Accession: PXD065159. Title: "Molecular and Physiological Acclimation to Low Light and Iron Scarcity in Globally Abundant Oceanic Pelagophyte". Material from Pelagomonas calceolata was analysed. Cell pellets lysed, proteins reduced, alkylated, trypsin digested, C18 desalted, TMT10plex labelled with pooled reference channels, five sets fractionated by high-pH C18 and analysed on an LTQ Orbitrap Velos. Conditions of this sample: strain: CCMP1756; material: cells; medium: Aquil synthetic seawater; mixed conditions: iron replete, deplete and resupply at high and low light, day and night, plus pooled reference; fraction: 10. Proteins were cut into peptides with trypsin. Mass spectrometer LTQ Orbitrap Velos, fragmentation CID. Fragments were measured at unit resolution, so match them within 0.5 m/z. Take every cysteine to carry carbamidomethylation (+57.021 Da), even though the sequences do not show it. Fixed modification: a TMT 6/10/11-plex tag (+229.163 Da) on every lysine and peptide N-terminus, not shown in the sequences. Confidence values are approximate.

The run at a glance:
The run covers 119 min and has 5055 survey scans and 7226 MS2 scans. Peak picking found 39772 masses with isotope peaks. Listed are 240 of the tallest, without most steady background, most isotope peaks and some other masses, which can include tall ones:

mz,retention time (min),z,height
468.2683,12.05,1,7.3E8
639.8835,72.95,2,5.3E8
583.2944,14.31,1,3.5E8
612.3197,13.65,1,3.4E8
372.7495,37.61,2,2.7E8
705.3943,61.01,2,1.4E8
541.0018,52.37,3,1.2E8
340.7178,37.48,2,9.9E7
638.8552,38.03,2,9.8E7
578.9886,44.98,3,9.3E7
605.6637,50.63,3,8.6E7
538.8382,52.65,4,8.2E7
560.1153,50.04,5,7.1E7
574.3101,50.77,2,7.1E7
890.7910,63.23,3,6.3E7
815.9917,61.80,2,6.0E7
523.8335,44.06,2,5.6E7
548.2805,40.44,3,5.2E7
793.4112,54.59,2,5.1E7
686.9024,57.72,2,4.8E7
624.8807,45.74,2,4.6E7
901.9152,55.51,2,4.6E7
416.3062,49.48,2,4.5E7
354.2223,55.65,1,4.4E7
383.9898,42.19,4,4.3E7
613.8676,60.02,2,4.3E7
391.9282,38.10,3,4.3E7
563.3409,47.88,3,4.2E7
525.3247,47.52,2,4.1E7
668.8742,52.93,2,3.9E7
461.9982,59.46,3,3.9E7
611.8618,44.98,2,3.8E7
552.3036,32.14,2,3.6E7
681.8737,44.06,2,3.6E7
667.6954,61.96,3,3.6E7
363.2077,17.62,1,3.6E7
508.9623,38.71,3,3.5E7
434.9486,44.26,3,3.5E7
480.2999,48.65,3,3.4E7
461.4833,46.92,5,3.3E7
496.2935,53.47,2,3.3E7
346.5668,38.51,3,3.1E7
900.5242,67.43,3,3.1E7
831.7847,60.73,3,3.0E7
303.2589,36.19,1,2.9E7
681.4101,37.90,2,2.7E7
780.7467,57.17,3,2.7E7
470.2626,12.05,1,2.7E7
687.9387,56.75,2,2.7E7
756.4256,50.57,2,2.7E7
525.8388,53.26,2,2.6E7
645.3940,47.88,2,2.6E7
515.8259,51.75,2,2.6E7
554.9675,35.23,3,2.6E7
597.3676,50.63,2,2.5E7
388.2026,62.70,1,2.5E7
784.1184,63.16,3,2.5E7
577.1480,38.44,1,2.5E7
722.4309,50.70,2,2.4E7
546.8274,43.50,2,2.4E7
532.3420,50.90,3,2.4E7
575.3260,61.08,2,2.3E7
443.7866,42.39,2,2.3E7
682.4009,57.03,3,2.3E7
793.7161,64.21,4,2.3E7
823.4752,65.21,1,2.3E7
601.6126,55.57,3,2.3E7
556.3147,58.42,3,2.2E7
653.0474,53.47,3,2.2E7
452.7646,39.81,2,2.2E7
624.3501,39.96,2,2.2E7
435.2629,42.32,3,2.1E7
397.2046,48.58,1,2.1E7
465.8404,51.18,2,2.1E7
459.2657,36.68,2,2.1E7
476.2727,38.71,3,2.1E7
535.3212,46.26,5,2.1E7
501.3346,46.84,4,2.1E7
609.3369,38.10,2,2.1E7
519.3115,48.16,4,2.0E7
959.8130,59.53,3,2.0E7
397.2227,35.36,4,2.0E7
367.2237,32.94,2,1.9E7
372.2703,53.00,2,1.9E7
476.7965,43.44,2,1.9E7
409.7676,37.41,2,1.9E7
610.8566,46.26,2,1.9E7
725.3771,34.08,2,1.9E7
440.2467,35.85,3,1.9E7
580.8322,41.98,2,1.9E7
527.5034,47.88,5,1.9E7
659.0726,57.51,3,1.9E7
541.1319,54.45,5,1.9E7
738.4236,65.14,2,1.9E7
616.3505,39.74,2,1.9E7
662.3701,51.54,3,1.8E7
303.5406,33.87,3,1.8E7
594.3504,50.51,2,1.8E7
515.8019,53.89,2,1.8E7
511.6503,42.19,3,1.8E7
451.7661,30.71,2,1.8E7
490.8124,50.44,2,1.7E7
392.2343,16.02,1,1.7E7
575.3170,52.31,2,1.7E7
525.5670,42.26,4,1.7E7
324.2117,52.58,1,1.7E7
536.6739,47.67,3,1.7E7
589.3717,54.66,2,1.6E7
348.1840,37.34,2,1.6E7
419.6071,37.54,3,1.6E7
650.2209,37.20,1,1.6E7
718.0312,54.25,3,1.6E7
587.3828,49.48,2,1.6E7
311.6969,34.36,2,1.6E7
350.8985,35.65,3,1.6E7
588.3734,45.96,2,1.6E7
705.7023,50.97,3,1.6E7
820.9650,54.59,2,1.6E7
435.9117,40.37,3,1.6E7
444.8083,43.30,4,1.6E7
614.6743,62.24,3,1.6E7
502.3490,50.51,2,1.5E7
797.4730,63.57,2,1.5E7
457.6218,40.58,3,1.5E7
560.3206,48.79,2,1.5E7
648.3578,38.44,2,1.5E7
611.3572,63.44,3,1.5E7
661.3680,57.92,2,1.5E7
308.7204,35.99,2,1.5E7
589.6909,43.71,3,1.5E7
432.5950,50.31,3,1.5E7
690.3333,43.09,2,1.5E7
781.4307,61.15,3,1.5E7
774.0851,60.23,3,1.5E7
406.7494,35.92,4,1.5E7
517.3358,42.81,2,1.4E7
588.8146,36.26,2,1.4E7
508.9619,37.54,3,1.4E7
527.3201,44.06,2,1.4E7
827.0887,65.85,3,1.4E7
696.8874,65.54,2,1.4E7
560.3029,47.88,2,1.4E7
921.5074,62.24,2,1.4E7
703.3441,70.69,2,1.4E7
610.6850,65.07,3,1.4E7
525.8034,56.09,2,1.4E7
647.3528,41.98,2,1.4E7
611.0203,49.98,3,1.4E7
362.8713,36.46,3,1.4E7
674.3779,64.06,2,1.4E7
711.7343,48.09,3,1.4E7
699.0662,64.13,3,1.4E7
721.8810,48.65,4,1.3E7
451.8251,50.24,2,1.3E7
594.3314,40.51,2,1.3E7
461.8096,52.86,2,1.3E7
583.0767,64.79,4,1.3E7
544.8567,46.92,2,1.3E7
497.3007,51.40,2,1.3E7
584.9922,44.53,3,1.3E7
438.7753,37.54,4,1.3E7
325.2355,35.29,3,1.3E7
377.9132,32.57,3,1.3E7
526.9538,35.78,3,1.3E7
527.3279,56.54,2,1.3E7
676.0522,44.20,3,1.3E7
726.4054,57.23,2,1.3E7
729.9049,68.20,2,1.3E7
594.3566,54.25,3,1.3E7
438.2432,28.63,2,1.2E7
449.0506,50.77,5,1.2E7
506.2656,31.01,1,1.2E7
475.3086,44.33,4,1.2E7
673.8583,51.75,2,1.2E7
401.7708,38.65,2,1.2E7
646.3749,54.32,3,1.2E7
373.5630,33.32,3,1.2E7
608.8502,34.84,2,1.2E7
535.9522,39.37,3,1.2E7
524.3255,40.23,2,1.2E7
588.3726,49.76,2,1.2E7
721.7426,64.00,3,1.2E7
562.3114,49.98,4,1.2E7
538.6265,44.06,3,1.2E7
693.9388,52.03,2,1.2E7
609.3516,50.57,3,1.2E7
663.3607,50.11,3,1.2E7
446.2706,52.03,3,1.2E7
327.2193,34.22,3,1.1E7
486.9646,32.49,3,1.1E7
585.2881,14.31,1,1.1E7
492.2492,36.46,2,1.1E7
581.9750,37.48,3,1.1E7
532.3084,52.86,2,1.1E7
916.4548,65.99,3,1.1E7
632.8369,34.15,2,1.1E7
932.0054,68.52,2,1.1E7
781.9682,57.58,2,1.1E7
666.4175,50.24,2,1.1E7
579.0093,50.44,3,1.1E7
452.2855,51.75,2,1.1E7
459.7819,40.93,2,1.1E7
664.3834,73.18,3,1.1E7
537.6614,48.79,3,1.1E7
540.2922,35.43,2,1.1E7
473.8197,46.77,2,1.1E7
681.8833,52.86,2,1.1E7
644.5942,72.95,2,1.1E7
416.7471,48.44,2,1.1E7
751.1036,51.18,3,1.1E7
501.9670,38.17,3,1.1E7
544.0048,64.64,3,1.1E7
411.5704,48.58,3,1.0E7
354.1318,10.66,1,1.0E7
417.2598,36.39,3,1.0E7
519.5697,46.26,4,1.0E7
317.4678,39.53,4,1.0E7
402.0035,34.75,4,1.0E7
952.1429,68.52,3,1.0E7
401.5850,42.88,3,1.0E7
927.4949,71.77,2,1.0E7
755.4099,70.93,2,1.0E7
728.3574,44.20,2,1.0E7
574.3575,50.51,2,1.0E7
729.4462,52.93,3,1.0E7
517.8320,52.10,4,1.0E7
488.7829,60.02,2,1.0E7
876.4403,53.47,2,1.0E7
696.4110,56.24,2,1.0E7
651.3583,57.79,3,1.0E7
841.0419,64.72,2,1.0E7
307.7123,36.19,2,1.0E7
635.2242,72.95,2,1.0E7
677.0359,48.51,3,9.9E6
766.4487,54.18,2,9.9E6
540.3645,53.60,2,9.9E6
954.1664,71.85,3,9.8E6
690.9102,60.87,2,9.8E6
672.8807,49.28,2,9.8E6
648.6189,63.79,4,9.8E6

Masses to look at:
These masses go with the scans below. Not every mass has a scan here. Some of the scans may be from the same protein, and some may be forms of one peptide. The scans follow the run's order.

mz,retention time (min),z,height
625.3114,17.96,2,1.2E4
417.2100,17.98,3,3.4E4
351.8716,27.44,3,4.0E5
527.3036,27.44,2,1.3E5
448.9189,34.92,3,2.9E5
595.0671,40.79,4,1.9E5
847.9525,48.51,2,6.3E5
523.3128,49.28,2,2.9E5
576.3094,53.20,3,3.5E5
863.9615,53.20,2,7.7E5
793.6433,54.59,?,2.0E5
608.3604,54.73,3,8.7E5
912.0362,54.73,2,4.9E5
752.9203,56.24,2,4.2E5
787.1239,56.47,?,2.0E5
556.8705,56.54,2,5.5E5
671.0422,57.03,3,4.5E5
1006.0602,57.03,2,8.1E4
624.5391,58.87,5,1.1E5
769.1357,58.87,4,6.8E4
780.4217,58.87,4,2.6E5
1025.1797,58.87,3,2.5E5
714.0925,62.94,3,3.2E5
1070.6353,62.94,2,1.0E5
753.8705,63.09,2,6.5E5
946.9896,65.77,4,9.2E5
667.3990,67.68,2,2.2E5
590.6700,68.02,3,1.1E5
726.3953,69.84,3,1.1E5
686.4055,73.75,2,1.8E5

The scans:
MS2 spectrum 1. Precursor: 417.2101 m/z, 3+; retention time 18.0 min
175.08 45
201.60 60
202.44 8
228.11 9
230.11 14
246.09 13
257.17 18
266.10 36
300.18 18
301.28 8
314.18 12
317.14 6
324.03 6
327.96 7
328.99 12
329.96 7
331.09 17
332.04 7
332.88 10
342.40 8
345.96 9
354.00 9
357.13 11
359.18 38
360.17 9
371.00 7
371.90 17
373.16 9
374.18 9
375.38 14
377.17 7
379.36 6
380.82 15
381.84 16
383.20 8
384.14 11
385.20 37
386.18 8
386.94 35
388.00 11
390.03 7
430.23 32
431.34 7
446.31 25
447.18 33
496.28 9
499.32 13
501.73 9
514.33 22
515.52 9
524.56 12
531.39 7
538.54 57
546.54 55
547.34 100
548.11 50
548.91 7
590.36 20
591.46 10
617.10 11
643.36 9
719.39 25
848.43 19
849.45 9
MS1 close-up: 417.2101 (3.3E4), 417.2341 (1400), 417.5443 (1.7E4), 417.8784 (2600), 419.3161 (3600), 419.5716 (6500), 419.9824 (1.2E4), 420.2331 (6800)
Assigned peaks: 175.08 [y1] | 201.60 [y3^2+] | 266.10 [y4^2+] | 314.18 [y2-NH3] | 359.18 [b1] | 384.14 [y3-H2O] | 430.23 [b2] | 431.34 [b2 13C] | 446.31 [y7^2+] | 531.39 [y4] | 538.54 [b7^2+] | 590.36 [b3] | 591.46 [b3 13C] | 719.39 [b4] | 848.43 [b5] | 849.45 [b5 13C]
Top candidate: EACEEARR (99%)

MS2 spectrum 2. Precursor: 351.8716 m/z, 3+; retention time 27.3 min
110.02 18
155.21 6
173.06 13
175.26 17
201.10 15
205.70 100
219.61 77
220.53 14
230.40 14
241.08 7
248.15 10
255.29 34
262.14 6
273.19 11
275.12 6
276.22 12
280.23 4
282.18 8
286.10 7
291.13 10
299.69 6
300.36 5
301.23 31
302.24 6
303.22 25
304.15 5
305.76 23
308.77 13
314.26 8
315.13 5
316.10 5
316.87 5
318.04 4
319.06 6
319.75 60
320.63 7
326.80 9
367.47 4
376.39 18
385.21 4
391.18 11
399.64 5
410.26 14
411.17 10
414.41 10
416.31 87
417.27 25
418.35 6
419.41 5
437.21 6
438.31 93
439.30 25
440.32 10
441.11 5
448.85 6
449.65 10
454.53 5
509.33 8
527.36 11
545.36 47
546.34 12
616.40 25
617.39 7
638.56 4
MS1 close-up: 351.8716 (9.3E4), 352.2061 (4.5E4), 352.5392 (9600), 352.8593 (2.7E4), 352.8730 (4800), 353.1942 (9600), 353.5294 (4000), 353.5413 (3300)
Assigned peaks: 110.02 [imm H] | 175.26 [y1] | 219.61 [b2^2+] | 255.29 [b3^2+] | 273.19 [y4^2+ or a1] | 301.23 [b1] | 303.22 [y2] | 308.77 [y5^2+] | 319.75 [b4^2+] | 376.39 [b5^2+] | 410.26 [a2] | 416.31 [y3] | 417.27 [y3 13C] | 438.31 [b2] | 439.30 [b2 13C] | 509.33 [b3] | 527.36 [y4-H2O] | 545.36 [y4] | 546.34 [y4 13C] | 616.40 [y5] | 617.39 [y5 13C]
Top candidate: AHAELQR (99%)

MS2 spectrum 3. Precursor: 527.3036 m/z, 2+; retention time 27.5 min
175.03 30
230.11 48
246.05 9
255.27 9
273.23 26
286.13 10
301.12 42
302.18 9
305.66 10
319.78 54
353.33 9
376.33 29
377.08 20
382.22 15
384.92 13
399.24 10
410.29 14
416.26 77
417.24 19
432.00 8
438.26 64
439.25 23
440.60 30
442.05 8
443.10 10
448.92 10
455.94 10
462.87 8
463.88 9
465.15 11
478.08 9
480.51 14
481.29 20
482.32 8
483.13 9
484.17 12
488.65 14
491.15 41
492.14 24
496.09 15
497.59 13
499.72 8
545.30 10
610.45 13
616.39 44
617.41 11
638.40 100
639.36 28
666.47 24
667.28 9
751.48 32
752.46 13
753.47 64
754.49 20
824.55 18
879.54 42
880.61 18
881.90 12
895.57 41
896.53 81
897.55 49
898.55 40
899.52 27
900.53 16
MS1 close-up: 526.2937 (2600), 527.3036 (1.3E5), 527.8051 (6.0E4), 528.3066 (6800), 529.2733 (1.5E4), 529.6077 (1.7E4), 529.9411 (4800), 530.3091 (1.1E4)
Same neutral mass as scan 2, in a different charge state and at about the same time. Shared peaks include scan 2's b1, b2, b4^2+, y1, y3, y4 and y5.
Assigned peaks: 175.03 [y1] | 273.23 [a1] | 301.12 [b1] | 319.78 [b4^2+] | 399.24 [y3-NH3] | 410.29 [a2] | 416.26 [y3] | 417.24 [y3 13C] | 438.26 [b2] | 439.25 [b2 13C] | 481.29 [a3] | 545.30 [y4] | 616.39 [y5] | 617.41 [y5 13C] | 638.40 [b4] | 639.36 [b4 13C] | 751.48 [b5] | 752.46 [b5 13C] | 753.47 [y6] | 754.49 [y6 13C] | 879.54 [b6] | 880.61 [b6 13C]
Top candidate: AHAELQR (98%)

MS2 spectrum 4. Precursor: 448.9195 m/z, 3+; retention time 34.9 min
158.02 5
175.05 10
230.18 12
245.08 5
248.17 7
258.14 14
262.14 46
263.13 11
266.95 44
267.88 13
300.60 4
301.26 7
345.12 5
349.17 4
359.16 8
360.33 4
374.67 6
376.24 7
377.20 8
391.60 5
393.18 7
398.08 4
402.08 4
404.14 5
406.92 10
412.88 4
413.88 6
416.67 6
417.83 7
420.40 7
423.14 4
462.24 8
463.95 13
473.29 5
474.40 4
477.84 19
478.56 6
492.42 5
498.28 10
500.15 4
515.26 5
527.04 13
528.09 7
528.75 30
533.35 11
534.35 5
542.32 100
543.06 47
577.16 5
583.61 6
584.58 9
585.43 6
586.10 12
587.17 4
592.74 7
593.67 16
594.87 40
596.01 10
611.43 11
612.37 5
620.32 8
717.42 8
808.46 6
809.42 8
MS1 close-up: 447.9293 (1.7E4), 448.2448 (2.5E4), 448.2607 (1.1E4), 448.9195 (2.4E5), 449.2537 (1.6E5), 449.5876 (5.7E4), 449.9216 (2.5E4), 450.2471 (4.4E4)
Assigned peaks: 175.05 [y1] | 258.14 [b2^2+ or y5-H2O^2+] | 262.14 [y2] | 266.95 [y5^2+] | 359.16 [b1 or y7^2+] | 406.92 [b5^2+ or y8-H2O^2+] | 462.24 [y4] | 477.84 [b7^2+] | 498.28 [b2-NH3] | 533.35 [y5] | 534.35 [y5 13C] | 542.32 [b8^2+] | 586.10 [b9^2+] | 611.43 [b3-NH3] | 612.37 [b3-NH3 13C] | 620.32 [y6] | 717.42 [y7]
Top candidate: ERLPSAAESR (99%)

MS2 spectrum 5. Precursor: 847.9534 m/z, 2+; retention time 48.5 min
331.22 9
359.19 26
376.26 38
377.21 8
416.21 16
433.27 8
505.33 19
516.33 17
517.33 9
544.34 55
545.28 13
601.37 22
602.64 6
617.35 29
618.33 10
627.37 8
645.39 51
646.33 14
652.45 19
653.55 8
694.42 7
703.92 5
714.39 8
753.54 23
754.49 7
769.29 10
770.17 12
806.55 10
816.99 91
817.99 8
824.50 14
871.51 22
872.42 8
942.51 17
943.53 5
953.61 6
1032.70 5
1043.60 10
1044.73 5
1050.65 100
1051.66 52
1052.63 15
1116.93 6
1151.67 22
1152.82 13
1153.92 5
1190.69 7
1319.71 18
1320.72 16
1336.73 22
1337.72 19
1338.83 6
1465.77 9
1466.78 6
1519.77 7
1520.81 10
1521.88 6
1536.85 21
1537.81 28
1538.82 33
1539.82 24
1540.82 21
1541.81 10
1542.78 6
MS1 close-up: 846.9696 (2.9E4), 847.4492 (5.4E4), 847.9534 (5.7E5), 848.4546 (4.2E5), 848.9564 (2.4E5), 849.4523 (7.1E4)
Assigned peaks: 331.22 [a1] | 359.19 [b1] | 376.26 [y1] | 377.21 [y1 13C] | 416.21 [b2] | 505.33 [y2] | 516.33 [a3] | 544.34 [b3] | 545.28 [b3 13C] | 617.35 [a4] | 627.37 [b4-H2O] | 645.39 [b4] | 646.33 [b4 13C] | 652.45 [y3] | 653.55 [y3 13C] | 714.39 [a5] | 753.54 [y4] | 754.49 [y4 13C] | 806.55 [y5-H2O] | 824.50 [y5] | 871.51 [b6] | 872.42 [b6 13C] | 942.51 [b7] | 943.53 [b7 13C] | 953.61 [y6] | 1032.70 [y7-H2O] | 1043.60 [b8] | 1044.73 [b8 13C] | 1050.65 [y7] | 1051.66 [y7 13C] | 1151.67 [y8] | 1152.82 [y8 13C] | 1190.69 [b9] | 1319.71 [b10] | 1320.72 [b10 13C] | 1336.73 [y10] | 1337.72 [y10 13C]
Top candidate: EGQTPEATFEK (99%)

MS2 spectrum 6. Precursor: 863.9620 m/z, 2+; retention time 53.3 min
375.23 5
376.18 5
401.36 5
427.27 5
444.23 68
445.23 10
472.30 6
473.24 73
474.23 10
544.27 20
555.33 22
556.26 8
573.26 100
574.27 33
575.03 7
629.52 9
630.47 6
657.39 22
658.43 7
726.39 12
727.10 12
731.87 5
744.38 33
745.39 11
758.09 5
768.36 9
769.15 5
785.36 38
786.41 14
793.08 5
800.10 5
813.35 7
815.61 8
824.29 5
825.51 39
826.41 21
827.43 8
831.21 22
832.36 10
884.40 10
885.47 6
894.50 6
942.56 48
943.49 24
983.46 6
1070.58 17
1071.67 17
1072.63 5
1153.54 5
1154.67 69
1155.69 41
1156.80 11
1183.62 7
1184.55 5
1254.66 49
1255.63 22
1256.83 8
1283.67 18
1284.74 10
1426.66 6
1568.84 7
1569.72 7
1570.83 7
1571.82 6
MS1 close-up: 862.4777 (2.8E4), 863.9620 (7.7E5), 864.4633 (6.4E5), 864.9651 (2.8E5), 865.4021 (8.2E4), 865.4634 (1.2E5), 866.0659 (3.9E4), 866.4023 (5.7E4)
Assigned peaks: 427.27 [y4-NH3] | 444.23 [y4] | 473.24 [b3] | 474.23 [b3 13C] | 544.27 [b4] | 555.33 [y5-H2O] | 573.26 [y5] | 574.27 [y5 13C] | 657.39 [b5] | 658.43 [b5 13C] | 726.39 [b6-H2O] | 744.38 [b6] | 745.39 [b6 13C] | 768.36 [y7-NH3] | 785.36 [y7] | 786.41 [y7 13C] | 825.51 [b7-H2O] | 826.41 [b7-H2O 13C] | 884.40 [y8] | 885.47 [y8 13C] | 942.56 [b8] | 943.49 [b8 13C] | 983.46 [y9] | 1070.58 [y10] | 1154.67 [b10] | 1155.69 [b10 13C] | 1183.62 [y11] | 1184.55 [y11 13C] | 1254.66 [y12] | 1255.63 [y12 13C] | 1283.67 [b11] | 1284.74 [b11 13C] | 1426.66 [y14]
Top candidate: AGDALSVVPDEPTAR (99%)

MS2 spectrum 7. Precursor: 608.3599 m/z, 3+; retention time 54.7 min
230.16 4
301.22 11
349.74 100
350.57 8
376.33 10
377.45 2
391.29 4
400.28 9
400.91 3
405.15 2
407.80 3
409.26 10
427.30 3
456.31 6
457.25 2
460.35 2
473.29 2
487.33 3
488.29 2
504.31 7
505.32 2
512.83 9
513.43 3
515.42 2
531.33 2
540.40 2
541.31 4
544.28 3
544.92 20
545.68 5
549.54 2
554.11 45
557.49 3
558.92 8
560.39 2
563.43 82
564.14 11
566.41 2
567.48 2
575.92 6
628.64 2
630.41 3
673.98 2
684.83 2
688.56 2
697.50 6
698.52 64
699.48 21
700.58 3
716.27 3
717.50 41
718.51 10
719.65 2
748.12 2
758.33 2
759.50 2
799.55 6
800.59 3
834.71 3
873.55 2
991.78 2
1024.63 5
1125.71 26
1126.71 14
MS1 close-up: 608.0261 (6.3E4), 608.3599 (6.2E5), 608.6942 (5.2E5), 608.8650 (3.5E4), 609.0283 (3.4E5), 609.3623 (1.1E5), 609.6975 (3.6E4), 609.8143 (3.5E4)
Assigned peaks: 301.22 [y3^2+] | 349.74 [y4^2+] | 376.33 [y1] | 377.45 [y1 13C] | 400.28 [y5^2+] | 407.80 [b6^2+] | 456.31 [b7^2+] | 487.33 [y2-NH3] | 512.83 [b8^2+] | 544.92 [y8-H2O^2+] | 554.11 [y8^2+] | 563.43 [b9^2+] | 697.50 [y11^2+] | 698.52 [y4] | 717.50 [b5] | 718.51 [b5 13C] | 799.55 [y5] | 800.59 [y5 13C] | 1024.63 [b8] | 1125.71 [b9] | 1126.71 [b9 13C]
Top candidate: EASSLPPLTPPQK (99%)

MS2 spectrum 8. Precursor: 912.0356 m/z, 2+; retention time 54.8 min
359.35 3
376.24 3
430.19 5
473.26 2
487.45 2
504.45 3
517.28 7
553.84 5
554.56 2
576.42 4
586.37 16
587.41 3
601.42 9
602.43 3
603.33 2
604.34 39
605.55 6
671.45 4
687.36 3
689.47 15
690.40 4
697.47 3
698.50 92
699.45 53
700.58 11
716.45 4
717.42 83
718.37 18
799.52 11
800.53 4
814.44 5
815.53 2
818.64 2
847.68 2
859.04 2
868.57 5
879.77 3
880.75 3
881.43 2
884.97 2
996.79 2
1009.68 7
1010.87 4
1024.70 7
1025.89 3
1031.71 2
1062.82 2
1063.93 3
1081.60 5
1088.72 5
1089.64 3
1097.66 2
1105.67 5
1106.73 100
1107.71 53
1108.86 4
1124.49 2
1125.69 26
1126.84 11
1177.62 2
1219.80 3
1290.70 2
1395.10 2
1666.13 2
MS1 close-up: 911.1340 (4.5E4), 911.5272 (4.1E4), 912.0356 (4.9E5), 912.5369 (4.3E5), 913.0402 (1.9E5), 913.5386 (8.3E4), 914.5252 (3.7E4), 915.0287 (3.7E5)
The same neutral mass as scan 7, in a different charge state and at about the same time. Recurring here: that scan's b5, b8, b9, y1, y4, y5, y8^2+ and y11^2+.
Assigned peaks: 376.24 [y1] | 430.19 [b2] | 504.45 [y2] | 517.28 [b3] | 553.84 [y8^2+] | 576.42 [a4] | 586.37 [b4-H2O] | 587.41 [b4-H2O 13C] | 601.42 [y3] | 602.43 [y3 13C] | 604.34 [b4] | 689.47 [a5] | 697.47 [y11^2+] | 698.50 [y4] | 699.45 [y4 13C] | 717.42 [b5] | 718.37 [b5 13C] | 799.52 [y5] | 800.53 [y5 13C] | 814.44 [b6] | 815.53 [b6 13C] | 1009.68 [y7] | 1010.87 [y7 13C] | 1024.70 [b8] | 1025.89 [b8 13C] | 1088.72 [y8-H2O] | 1106.73 [y8] | 1107.71 [y8 13C] | 1125.69 [b9] | 1126.84 [b9 13C] | 1219.80 [y9]
Top candidate: EASSLPPLTPPQK (99%)

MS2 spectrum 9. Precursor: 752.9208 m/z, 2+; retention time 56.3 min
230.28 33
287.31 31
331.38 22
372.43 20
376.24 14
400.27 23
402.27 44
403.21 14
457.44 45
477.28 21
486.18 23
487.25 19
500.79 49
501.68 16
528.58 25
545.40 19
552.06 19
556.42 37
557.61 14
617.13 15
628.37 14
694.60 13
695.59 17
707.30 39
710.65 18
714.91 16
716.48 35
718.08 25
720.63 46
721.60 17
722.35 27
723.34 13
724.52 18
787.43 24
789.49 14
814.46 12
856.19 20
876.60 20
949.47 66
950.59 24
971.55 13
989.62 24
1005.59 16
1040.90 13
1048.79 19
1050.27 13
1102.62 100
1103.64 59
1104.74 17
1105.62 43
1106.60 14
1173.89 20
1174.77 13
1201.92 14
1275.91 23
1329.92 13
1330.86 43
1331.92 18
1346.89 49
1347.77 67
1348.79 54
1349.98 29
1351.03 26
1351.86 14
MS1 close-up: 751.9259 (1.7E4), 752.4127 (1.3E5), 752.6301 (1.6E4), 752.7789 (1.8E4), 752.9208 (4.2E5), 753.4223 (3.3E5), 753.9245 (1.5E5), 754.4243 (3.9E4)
Assigned peaks: 287.31 [b1] | 372.43 [a2] | 400.27 [b2] | 457.44 [b3] | 556.42 [b4] | 557.61 [b4 13C] | 716.48 [b5] | 787.43 [b6] | 789.49 [y7] | 949.47 [y8] | 950.59 [y8 13C] | 971.55 [b8-H2O] | 989.62 [b8] | 1048.79 [y9] | 1102.62 [b9] | 1103.64 [b9 13C] | 1105.62 [y10] | 1106.60 [y10 13C] | 1201.92 [b10] | 1330.86 [b11] | 1331.92 [b11 13C]
Top candidate: GLGVCATTLVER (99%)

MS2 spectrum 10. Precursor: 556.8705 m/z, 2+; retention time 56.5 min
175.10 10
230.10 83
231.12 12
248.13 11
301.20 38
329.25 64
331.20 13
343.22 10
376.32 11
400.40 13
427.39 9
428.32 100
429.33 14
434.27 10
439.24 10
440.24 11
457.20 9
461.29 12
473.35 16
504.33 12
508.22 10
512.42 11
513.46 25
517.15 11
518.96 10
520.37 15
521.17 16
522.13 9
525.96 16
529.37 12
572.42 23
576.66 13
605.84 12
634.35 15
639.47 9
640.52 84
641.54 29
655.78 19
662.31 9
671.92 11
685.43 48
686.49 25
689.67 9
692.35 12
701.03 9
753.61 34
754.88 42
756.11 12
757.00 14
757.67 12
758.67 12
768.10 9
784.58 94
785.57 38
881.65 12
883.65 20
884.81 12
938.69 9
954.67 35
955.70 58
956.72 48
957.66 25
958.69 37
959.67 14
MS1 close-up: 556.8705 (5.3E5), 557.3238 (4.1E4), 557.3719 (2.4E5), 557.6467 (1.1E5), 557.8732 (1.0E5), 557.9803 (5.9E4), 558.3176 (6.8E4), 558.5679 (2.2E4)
Assigned peaks: 175.10 [y1] | 301.20 [a1] | 329.25 [b1] | 343.22 [y3-NH3 or y6^2+] | 400.40 [a2] | 428.32 [b2] | 429.33 [b2 13C] | 473.35 [y4] | 513.46 [a3] | 572.42 [y5] | 640.52 [b4] | 641.54 [b4 13C] | 685.43 [y6] | 686.49 [y6 13C] | 753.61 [b5] | 784.58 [y7] | 785.57 [y7 13C] | 881.65 [b6] | 938.69 [b7]
Top candidate: VVIVLQGR (99%)

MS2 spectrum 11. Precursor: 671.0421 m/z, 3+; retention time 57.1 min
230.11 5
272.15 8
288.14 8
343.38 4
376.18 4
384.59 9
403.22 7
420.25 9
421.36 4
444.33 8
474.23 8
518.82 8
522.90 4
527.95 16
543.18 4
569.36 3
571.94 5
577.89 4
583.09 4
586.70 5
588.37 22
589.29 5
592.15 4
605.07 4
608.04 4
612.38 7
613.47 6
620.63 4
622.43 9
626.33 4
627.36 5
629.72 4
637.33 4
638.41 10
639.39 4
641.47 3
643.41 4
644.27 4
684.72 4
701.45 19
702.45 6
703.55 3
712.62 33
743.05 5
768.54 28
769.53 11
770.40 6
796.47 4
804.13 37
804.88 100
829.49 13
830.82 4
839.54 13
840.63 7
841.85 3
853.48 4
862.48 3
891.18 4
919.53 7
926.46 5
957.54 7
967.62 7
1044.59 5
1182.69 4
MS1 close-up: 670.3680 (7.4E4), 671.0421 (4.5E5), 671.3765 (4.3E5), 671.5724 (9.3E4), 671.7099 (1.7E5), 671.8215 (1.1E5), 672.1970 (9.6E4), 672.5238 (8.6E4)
Assigned peaks: 288.14 [y2] | 343.38 [b1] | 403.22 [y3] | 420.25 [b7^2+] | 444.33 [b2] | 474.23 [y4] | 522.90 [y9^2+] | 527.95 [b9^2+] | 588.37 [y5] | 589.29 [y5 13C] | 612.38 [b4] | 622.43 [y11^2+] | 641.47 [a5] | 701.45 [y6] | 702.45 [y6 13C] | 712.62 [b12^2+] | 768.54 [b6] | 804.88 [b14^2+] | 829.49 [y7] | 839.54 [b7] | 840.63 [b7 13C] | 862.48 [b15^2+] | 957.54 [y8] | 967.62 [b8] | 1044.59 [y9] | 1182.69 [b10]
Top candidate: LTPAGVAQSQQLNADLR (99%)

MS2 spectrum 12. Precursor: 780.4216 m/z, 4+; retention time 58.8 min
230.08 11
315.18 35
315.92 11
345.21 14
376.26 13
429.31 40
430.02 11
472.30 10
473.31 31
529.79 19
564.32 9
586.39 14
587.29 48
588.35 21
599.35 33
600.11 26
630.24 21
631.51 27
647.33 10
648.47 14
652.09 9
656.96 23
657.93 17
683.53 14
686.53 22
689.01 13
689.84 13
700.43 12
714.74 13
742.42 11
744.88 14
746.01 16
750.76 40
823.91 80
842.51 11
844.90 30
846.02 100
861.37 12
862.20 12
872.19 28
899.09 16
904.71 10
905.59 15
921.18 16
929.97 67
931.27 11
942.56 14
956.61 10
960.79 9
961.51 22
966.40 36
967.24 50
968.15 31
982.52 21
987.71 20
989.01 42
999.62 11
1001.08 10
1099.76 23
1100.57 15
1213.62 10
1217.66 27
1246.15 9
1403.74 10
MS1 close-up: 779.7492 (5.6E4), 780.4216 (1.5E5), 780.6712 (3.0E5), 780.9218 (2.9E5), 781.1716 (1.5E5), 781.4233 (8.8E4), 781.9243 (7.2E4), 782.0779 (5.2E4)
Assigned peaks: 315.18 [a1] | 376.26 [y1] | 429.31 [y5^2+] | 472.30 [b2] | 473.31 [y2] | 586.39 [b6^2+] | 587.29 [b3] | 588.35 [b3 13C] | 631.51 [y9^2+] | 686.53 [b8^2+] | 689.01 [y10^2+] | 700.43 [b4] | 750.76 [b9^2+] | 844.90 [y18^3+] | 872.19 [b11^2+] | 929.97 [b12^2+] | 931.27 [y14^2+]
Top candidate: IEDIKNSLQQDDAAM(ox)DIDRPK (99%)

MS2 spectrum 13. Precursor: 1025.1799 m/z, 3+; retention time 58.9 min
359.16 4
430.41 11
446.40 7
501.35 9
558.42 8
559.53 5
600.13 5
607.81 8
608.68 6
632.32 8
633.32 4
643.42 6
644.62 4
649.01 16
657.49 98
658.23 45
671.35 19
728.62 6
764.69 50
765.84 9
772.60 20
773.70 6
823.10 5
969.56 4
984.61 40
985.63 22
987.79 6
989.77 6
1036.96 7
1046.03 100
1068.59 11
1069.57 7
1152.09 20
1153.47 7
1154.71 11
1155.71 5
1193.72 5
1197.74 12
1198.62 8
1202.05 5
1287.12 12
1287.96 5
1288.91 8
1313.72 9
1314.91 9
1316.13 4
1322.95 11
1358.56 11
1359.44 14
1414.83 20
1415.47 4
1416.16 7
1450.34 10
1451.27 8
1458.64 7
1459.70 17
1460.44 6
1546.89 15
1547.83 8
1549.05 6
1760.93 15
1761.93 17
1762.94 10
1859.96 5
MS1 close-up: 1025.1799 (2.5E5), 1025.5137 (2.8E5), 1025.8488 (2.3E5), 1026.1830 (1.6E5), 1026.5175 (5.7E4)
Assigned peaks: 359.16 [b1] | 430.41 [b2] | 446.40 [y4] | 501.35 [b3] | 558.42 [b4] | 607.81 [y11^2+] | 632.32 [y6] | 633.32 [y6 13C] | 657.49 [y12^2+] | 671.35 [b5] | 764.69 [y14^2+] | 772.60 [b6] | 773.70 [b6 13C] | 984.61 [b8] | 985.63 [b8 13C] | 1154.71 [b10] | 1155.71 [b10 13C] | 1197.74 [y11-NH3] | 1198.62 [y11-NH3 13C] | 1202.05 [y23^2+] | 1287.12 [y25^2+] | 1313.72 [y12] | 1314.91 [b24^2+] | 1322.95 [y26^2+] | 1358.56 [y27^2+] | 1414.83 [b26^2+] | 1450.34 [b27^2+] | 1546.89 [b14] | 1547.83 [b14 13C] | 1760.93 [b16] | 1761.93 [b16 13C] | 1859.96 [b17]
Top candidate: EAAGLTPDGLYGGDVDVPLSERGEAEAR (99%)

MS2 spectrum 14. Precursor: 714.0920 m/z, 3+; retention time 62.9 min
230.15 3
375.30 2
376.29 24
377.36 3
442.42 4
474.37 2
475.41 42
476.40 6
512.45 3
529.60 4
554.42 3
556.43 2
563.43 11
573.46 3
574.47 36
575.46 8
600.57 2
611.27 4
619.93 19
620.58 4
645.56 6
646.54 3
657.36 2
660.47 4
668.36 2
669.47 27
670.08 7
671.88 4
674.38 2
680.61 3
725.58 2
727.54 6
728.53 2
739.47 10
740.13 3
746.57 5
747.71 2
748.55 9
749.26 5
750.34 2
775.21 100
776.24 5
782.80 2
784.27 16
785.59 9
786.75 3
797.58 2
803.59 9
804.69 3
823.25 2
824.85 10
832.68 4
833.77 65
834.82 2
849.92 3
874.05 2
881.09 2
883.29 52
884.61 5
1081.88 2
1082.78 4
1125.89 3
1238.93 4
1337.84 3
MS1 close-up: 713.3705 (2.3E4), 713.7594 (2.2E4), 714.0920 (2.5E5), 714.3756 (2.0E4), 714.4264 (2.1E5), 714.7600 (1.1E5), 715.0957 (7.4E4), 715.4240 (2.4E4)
Assigned peaks: 376.29 [y1] | 377.36 [y1 13C] | 442.42 [b2] | 475.41 [y2] | 476.40 [y2 13C] | 556.43 [y3-H2O] | 563.43 [b9^2+] | 574.47 [y3] | 575.46 [y3 13C] | 619.93 [b10^2+] | 645.56 [y4] | 646.54 [y4 13C] | 660.47 [b11-H2O^2+] | 669.47 [b11^2+] | 727.54 [b5] | 739.47 [b13-H2O^2+] | 746.57 [y5] | 747.71 [y5 13C] | 748.55 [b13^2+] | 775.21 [b14-H2O^2+] | 784.27 [b14^2+] | 785.59 [y6-H2O] | 786.75 [y6-H2O 13C] | 803.59 [y6] | 804.69 [y6 13C] | 824.85 [b15-H2O^2+] | 833.77 [b15^2+] | 874.05 [b16-H2O^2+] | 883.29 [b16^2+] | 884.61 [y7-H2O] | 1337.84 [b11]
Top candidate: VLSPTPDGELVGTAVVK (99%)

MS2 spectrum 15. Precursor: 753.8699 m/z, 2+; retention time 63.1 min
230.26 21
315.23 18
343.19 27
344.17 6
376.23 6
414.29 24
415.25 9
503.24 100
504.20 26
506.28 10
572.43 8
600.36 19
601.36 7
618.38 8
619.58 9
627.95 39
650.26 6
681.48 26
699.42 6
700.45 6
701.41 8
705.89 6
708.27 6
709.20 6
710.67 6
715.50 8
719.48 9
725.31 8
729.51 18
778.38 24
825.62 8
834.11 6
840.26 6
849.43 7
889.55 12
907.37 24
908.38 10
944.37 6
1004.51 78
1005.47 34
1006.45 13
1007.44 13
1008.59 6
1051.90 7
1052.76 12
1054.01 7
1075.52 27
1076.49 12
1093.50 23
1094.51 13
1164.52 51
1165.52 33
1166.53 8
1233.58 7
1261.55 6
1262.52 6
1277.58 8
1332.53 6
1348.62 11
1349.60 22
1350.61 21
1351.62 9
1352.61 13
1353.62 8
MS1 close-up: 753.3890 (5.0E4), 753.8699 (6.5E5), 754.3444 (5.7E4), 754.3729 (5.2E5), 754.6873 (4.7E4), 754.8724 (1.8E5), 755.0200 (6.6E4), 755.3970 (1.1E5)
Assigned peaks: 315.23 [a1] | 343.19 [b1] | 414.29 [b2] | 503.24 [y4] | 504.20 [y4 13C] | 572.43 [a3] | 600.36 [b3] | 618.38 [y5] | 701.41 [a4] | 729.51 [b4] | 778.38 [y6] | 889.55 [b5] | 907.37 [y7] | 908.38 [y7 13C] | 1004.51 [b6] | 1005.47 [b6 13C] | 1075.52 [b7] | 1093.50 [y8] | 1094.51 [y8 13C] | 1164.52 [y9] | 1165.52 [y9 13C] | 1233.58 [a8] | 1261.55 [b8] | 1262.52 [b8 13C] | 1332.53 [b9]
Top candidate: IAWECDAWAR (99%)

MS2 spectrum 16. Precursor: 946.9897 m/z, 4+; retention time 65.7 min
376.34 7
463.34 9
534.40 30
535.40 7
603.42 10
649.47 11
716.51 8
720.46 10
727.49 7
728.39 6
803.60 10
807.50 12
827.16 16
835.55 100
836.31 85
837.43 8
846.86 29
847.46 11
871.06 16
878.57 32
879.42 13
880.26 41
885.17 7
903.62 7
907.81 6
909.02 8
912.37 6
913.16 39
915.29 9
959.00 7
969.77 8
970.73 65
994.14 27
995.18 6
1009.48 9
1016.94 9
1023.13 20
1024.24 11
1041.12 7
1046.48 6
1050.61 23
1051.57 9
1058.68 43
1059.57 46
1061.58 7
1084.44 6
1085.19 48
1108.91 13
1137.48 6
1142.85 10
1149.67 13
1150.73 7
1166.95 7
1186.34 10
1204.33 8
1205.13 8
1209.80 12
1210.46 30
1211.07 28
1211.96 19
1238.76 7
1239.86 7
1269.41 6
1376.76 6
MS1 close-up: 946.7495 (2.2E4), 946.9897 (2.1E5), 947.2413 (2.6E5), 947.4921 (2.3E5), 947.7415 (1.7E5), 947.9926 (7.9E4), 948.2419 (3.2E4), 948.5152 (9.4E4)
Assigned peaks: none made
Top candidate: none found

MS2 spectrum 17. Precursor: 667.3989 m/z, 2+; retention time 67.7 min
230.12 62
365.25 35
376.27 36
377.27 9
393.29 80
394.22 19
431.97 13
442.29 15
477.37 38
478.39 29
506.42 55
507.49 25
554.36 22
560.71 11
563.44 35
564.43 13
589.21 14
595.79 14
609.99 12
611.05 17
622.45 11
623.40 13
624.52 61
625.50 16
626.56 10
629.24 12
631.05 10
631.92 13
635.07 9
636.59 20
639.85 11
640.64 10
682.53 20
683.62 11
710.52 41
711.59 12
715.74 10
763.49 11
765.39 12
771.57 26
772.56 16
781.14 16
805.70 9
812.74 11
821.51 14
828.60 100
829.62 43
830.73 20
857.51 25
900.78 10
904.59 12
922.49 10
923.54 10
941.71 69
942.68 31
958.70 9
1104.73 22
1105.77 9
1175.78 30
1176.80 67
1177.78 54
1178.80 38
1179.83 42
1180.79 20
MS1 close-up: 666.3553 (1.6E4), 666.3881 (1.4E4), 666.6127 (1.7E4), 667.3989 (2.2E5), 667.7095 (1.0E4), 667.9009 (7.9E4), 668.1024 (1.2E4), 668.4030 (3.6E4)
Assigned peaks: 365.25 [a1] | 376.27 [y1] | 377.27 [y1 13C] | 393.29 [b1] | 394.22 [b1 13C] | 477.37 [y2] | 506.42 [b2] | 507.49 [b2 13C] | 563.44 [b3] | 564.43 [b3 13C] | 624.52 [y3] | 625.50 [y3 13C] | 682.53 [a4] | 710.52 [b4] | 711.59 [b4 13C] | 771.57 [y4] | 772.56 [y4 13C] | 828.60 [y5] | 829.62 [y5 13C] | 857.51 [b5] | 941.71 [y6] | 942.68 [y6 13C] | 958.70 [b6]
Top candidate: YLGFFTK (99%)

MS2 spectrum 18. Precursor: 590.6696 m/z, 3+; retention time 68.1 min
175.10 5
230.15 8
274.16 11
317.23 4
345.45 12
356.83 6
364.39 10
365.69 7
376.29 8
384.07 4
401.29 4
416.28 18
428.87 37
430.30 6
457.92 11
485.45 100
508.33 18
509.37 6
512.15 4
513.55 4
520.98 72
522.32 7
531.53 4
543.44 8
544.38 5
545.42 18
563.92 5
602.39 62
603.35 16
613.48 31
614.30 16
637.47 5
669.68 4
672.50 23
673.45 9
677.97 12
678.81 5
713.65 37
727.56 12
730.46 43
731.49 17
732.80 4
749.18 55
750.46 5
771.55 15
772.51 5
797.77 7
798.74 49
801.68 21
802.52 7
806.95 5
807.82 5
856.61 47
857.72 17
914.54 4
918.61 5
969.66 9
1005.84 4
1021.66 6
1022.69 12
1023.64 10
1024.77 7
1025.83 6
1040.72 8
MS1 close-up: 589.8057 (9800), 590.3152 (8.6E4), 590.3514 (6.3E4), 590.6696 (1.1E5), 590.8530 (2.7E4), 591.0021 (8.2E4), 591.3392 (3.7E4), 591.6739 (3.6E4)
Assigned peaks: 175.10 [y1] | 274.16 [y2] | 345.45 [y3] | 364.39 [b5^2+] | 365.69 [y7^2+] | 401.29 [y8^2+] | 416.28 [y4] | 428.87 [b6^2+] | 457.92 [y9^2+] | 485.45 [b7^2+] | 520.98 [b8^2+] | 522.32 [y10^2+] | 543.44 [b3] | 545.42 [y5] | 602.39 [y6] | 603.35 [y6 13C] | 613.48 [b10^2+] | 677.97 [b11^2+] | 713.65 [b12^2+] | 727.56 [b5] | 730.46 [y7] | 731.49 [y7 13C] | 749.18 [b13^2+] | 798.74 [b14^2+] | 856.61 [b6] | 857.72 [b6 13C] | 914.54 [y9] | 969.66 [b7] | 1022.69 [b8-H2O] | 1040.72 [b8]
Top candidate: IAEALELAQGEAAVR (99%)

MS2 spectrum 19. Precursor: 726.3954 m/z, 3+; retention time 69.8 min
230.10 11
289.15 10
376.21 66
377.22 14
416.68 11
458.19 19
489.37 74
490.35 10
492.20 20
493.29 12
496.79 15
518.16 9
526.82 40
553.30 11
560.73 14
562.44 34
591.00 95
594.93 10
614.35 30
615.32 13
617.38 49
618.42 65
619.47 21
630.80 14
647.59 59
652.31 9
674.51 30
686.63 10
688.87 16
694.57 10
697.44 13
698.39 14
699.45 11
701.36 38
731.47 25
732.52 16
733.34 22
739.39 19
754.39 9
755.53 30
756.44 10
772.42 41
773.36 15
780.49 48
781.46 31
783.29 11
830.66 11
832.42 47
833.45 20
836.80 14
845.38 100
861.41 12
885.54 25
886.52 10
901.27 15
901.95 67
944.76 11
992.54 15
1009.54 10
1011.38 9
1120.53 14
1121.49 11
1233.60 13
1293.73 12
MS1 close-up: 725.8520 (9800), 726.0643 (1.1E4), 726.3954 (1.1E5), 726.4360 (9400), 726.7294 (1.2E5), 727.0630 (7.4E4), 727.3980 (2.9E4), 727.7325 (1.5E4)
Assigned peaks: 376.21 [y1] | 377.22 [y1 13C] | 489.37 [y2] | 490.35 [y2 13C] | 560.73 [b7^2+] | 617.38 [b8^2+] | 618.42 [y3] | 619.47 [y3 13C] | 674.51 [b9^2+] | 731.47 [y4] | 733.34 [b4] | 780.49 [y11^2+ or b11^2+] | 830.66 [y5] | 832.42 [b5] | 833.45 [b5 13C] | 845.38 [b12^2+] | 901.95 [b13^2+] | 992.54 [b6] | 1120.53 [b7] | 1121.49 [b7 13C] | 1233.60 [b8]
Top candidate: ICDDVCQLNVLELK (99%)

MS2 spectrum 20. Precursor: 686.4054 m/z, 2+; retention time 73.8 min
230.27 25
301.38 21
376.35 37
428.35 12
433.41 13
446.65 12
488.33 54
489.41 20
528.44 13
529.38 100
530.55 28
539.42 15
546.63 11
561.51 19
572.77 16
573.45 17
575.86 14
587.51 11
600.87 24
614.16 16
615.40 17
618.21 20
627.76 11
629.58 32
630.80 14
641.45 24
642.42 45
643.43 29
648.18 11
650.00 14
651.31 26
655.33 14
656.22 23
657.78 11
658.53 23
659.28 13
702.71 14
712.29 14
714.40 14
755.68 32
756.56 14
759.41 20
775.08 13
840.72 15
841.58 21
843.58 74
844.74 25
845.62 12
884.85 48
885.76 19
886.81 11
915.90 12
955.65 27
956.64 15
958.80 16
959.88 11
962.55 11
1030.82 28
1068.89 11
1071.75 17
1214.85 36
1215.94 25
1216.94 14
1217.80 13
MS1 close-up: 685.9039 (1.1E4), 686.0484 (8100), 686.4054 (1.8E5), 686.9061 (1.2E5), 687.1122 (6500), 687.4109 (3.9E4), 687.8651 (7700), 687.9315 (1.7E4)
Assigned peaks: 301.38 [b1] | 488.33 [y4] | 489.41 [y4 13C] | 529.38 [b3] | 530.55 [b3 13C] | 642.42 [b4] | 755.68 [b5] | 756.56 [b5 13C] | 843.58 [y7] | 844.74 [y7 13C] | 955.65 [b7] | 956.64 [b7 13C] | 1071.75 [y9]
Top candidate: ALDLLEALER (95%)

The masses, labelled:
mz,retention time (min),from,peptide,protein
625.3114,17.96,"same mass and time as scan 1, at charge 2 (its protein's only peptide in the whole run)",EACEEARR,Aminotransferase class I/classII large domain-containing protein (A0A8J2SWJ6) (rests on one peptide)
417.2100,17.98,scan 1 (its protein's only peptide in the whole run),EACEEARR,Aminotransferase class I/classII large domain-containing protein (A0A8J2SWJ6) (rests on one peptide)
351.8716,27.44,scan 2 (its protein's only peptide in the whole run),AHAELQR,Pentapeptide repeat-containing protein (A0A8J2X0Z2) (rests on one peptide)
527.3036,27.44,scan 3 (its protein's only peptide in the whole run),AHAELQR,Pentapeptide repeat-containing protein (A0A8J2X0Z2) (rests on one peptide)
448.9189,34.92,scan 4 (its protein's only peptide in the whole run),ERLPSAAESR,C2H2-type domain-containing protein (A0A7S3ZJ31) (rests on one peptide)
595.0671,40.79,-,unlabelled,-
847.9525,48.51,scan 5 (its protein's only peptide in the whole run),EGQTPEATFEK,V-type proton ATPase subunit C (A0A7S4A3N2) (rests on one peptide)
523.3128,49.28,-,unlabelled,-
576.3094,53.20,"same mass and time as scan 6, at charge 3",AGDALSVVPDEPTAR,"Translation initiation factor IF-2, chloroplastic (A0A8J2SKJ2)"
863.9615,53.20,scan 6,AGDALSVVPDEPTAR,"Translation initiation factor IF-2, chloroplastic (A0A8J2SKJ2)"
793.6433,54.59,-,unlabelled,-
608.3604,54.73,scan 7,EASSLPPLTPPQK,PCI domain-containing protein (A0A8J2SY68)
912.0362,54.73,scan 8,EASSLPPLTPPQK,PCI domain-containing protein (A0A8J2SY68)
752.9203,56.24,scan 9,GLGVCATTLVER,"Translation initiation factor IF-2, chloroplastic (A0A8J2SKJ2)"
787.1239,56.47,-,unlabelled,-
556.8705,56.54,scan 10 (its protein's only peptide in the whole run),VVIVLQGR,KOW domain-containing protein (A0A6U1L5V7) (rests on one peptide)
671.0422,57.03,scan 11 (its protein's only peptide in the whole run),LTPAGVAQSQQLNADLR,Phosphoglycerate mutase (A0A7S4A4J7) (rests on one peptide)
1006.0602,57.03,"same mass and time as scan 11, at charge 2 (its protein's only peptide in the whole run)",LTPAGVAQSQQLNADLR,Phosphoglycerate mutase (A0A7S4A4J7) (rests on one peptide)
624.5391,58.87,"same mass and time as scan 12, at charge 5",IEDIKNSLQQDDAAM(ox)DIDRPK,PCI domain-containing protein (A0A8J2SY68)
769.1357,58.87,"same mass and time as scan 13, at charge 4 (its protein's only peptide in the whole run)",EAAGLTPDGLYGGDVDVPLSERGEAEAR,"phosphoglycerate mutase (2,3-diphosphoglycerate-dependent) (A0A8J2S7S6) (rests on one peptide)"
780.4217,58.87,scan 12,IEDIKNSLQQDDAAM(ox)DIDRPK,PCI domain-containing protein (A0A8J2SY68)
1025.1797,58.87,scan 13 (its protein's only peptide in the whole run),EAAGLTPDGLYGGDVDVPLSERGEAEAR,"phosphoglycerate mutase (2,3-diphosphoglycerate-dependent) (A0A8J2S7S6) (rests on one peptide)"
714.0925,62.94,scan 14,VLSPTPDGELVGTAVVK,"Translation initiation factor IF-2, chloroplastic (A0A8J2SKJ2)"
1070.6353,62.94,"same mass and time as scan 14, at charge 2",VLSPTPDGELVGTAVVK,"Translation initiation factor IF-2, chloroplastic (A0A8J2SKJ2)"
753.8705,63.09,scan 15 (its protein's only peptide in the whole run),IAWECDAWAR,Uncharacterized protein (A0A8J2SIP7) (rests on one peptide)
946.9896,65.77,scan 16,unlabelled,-
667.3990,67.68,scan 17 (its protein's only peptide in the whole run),YLGFFTK,DNA sliding clamp PCNA (A0A8J2SZG7) (rests on one peptide)
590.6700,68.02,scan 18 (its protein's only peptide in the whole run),IAEALELAQGEAAVR,Small-subunit processome Utp12 domain-containing protein (A0A8J2SEM7) (rests on one peptide)
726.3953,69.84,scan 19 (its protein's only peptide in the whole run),ICDDVCQLNVLELK,Large ribosomal subunit protein bL12 C-terminal domain-containing protein (A0A8J2X4X0) (rests on one peptide)
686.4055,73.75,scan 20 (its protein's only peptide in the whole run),ALDLLEALER,Uncharacterized protein (A0A7S4ED36) (rests on one peptide)

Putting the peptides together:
- Scans 6, 9 and 14: 3 peptides of Translation initiation factor IF-2, chloroplastic (PECAL_3P20530, A0A8J2SKJ2). These scans cover residues 478-489, 542-556 and 702-718 of its 799 residues.
- Scans 7, 8 and 12: 2 peptides of PCI domain-containing protein (PECAL_6P16550, A0A8J2SY68). These scans cover residues 366-378 and 498-518 of its 532 residues.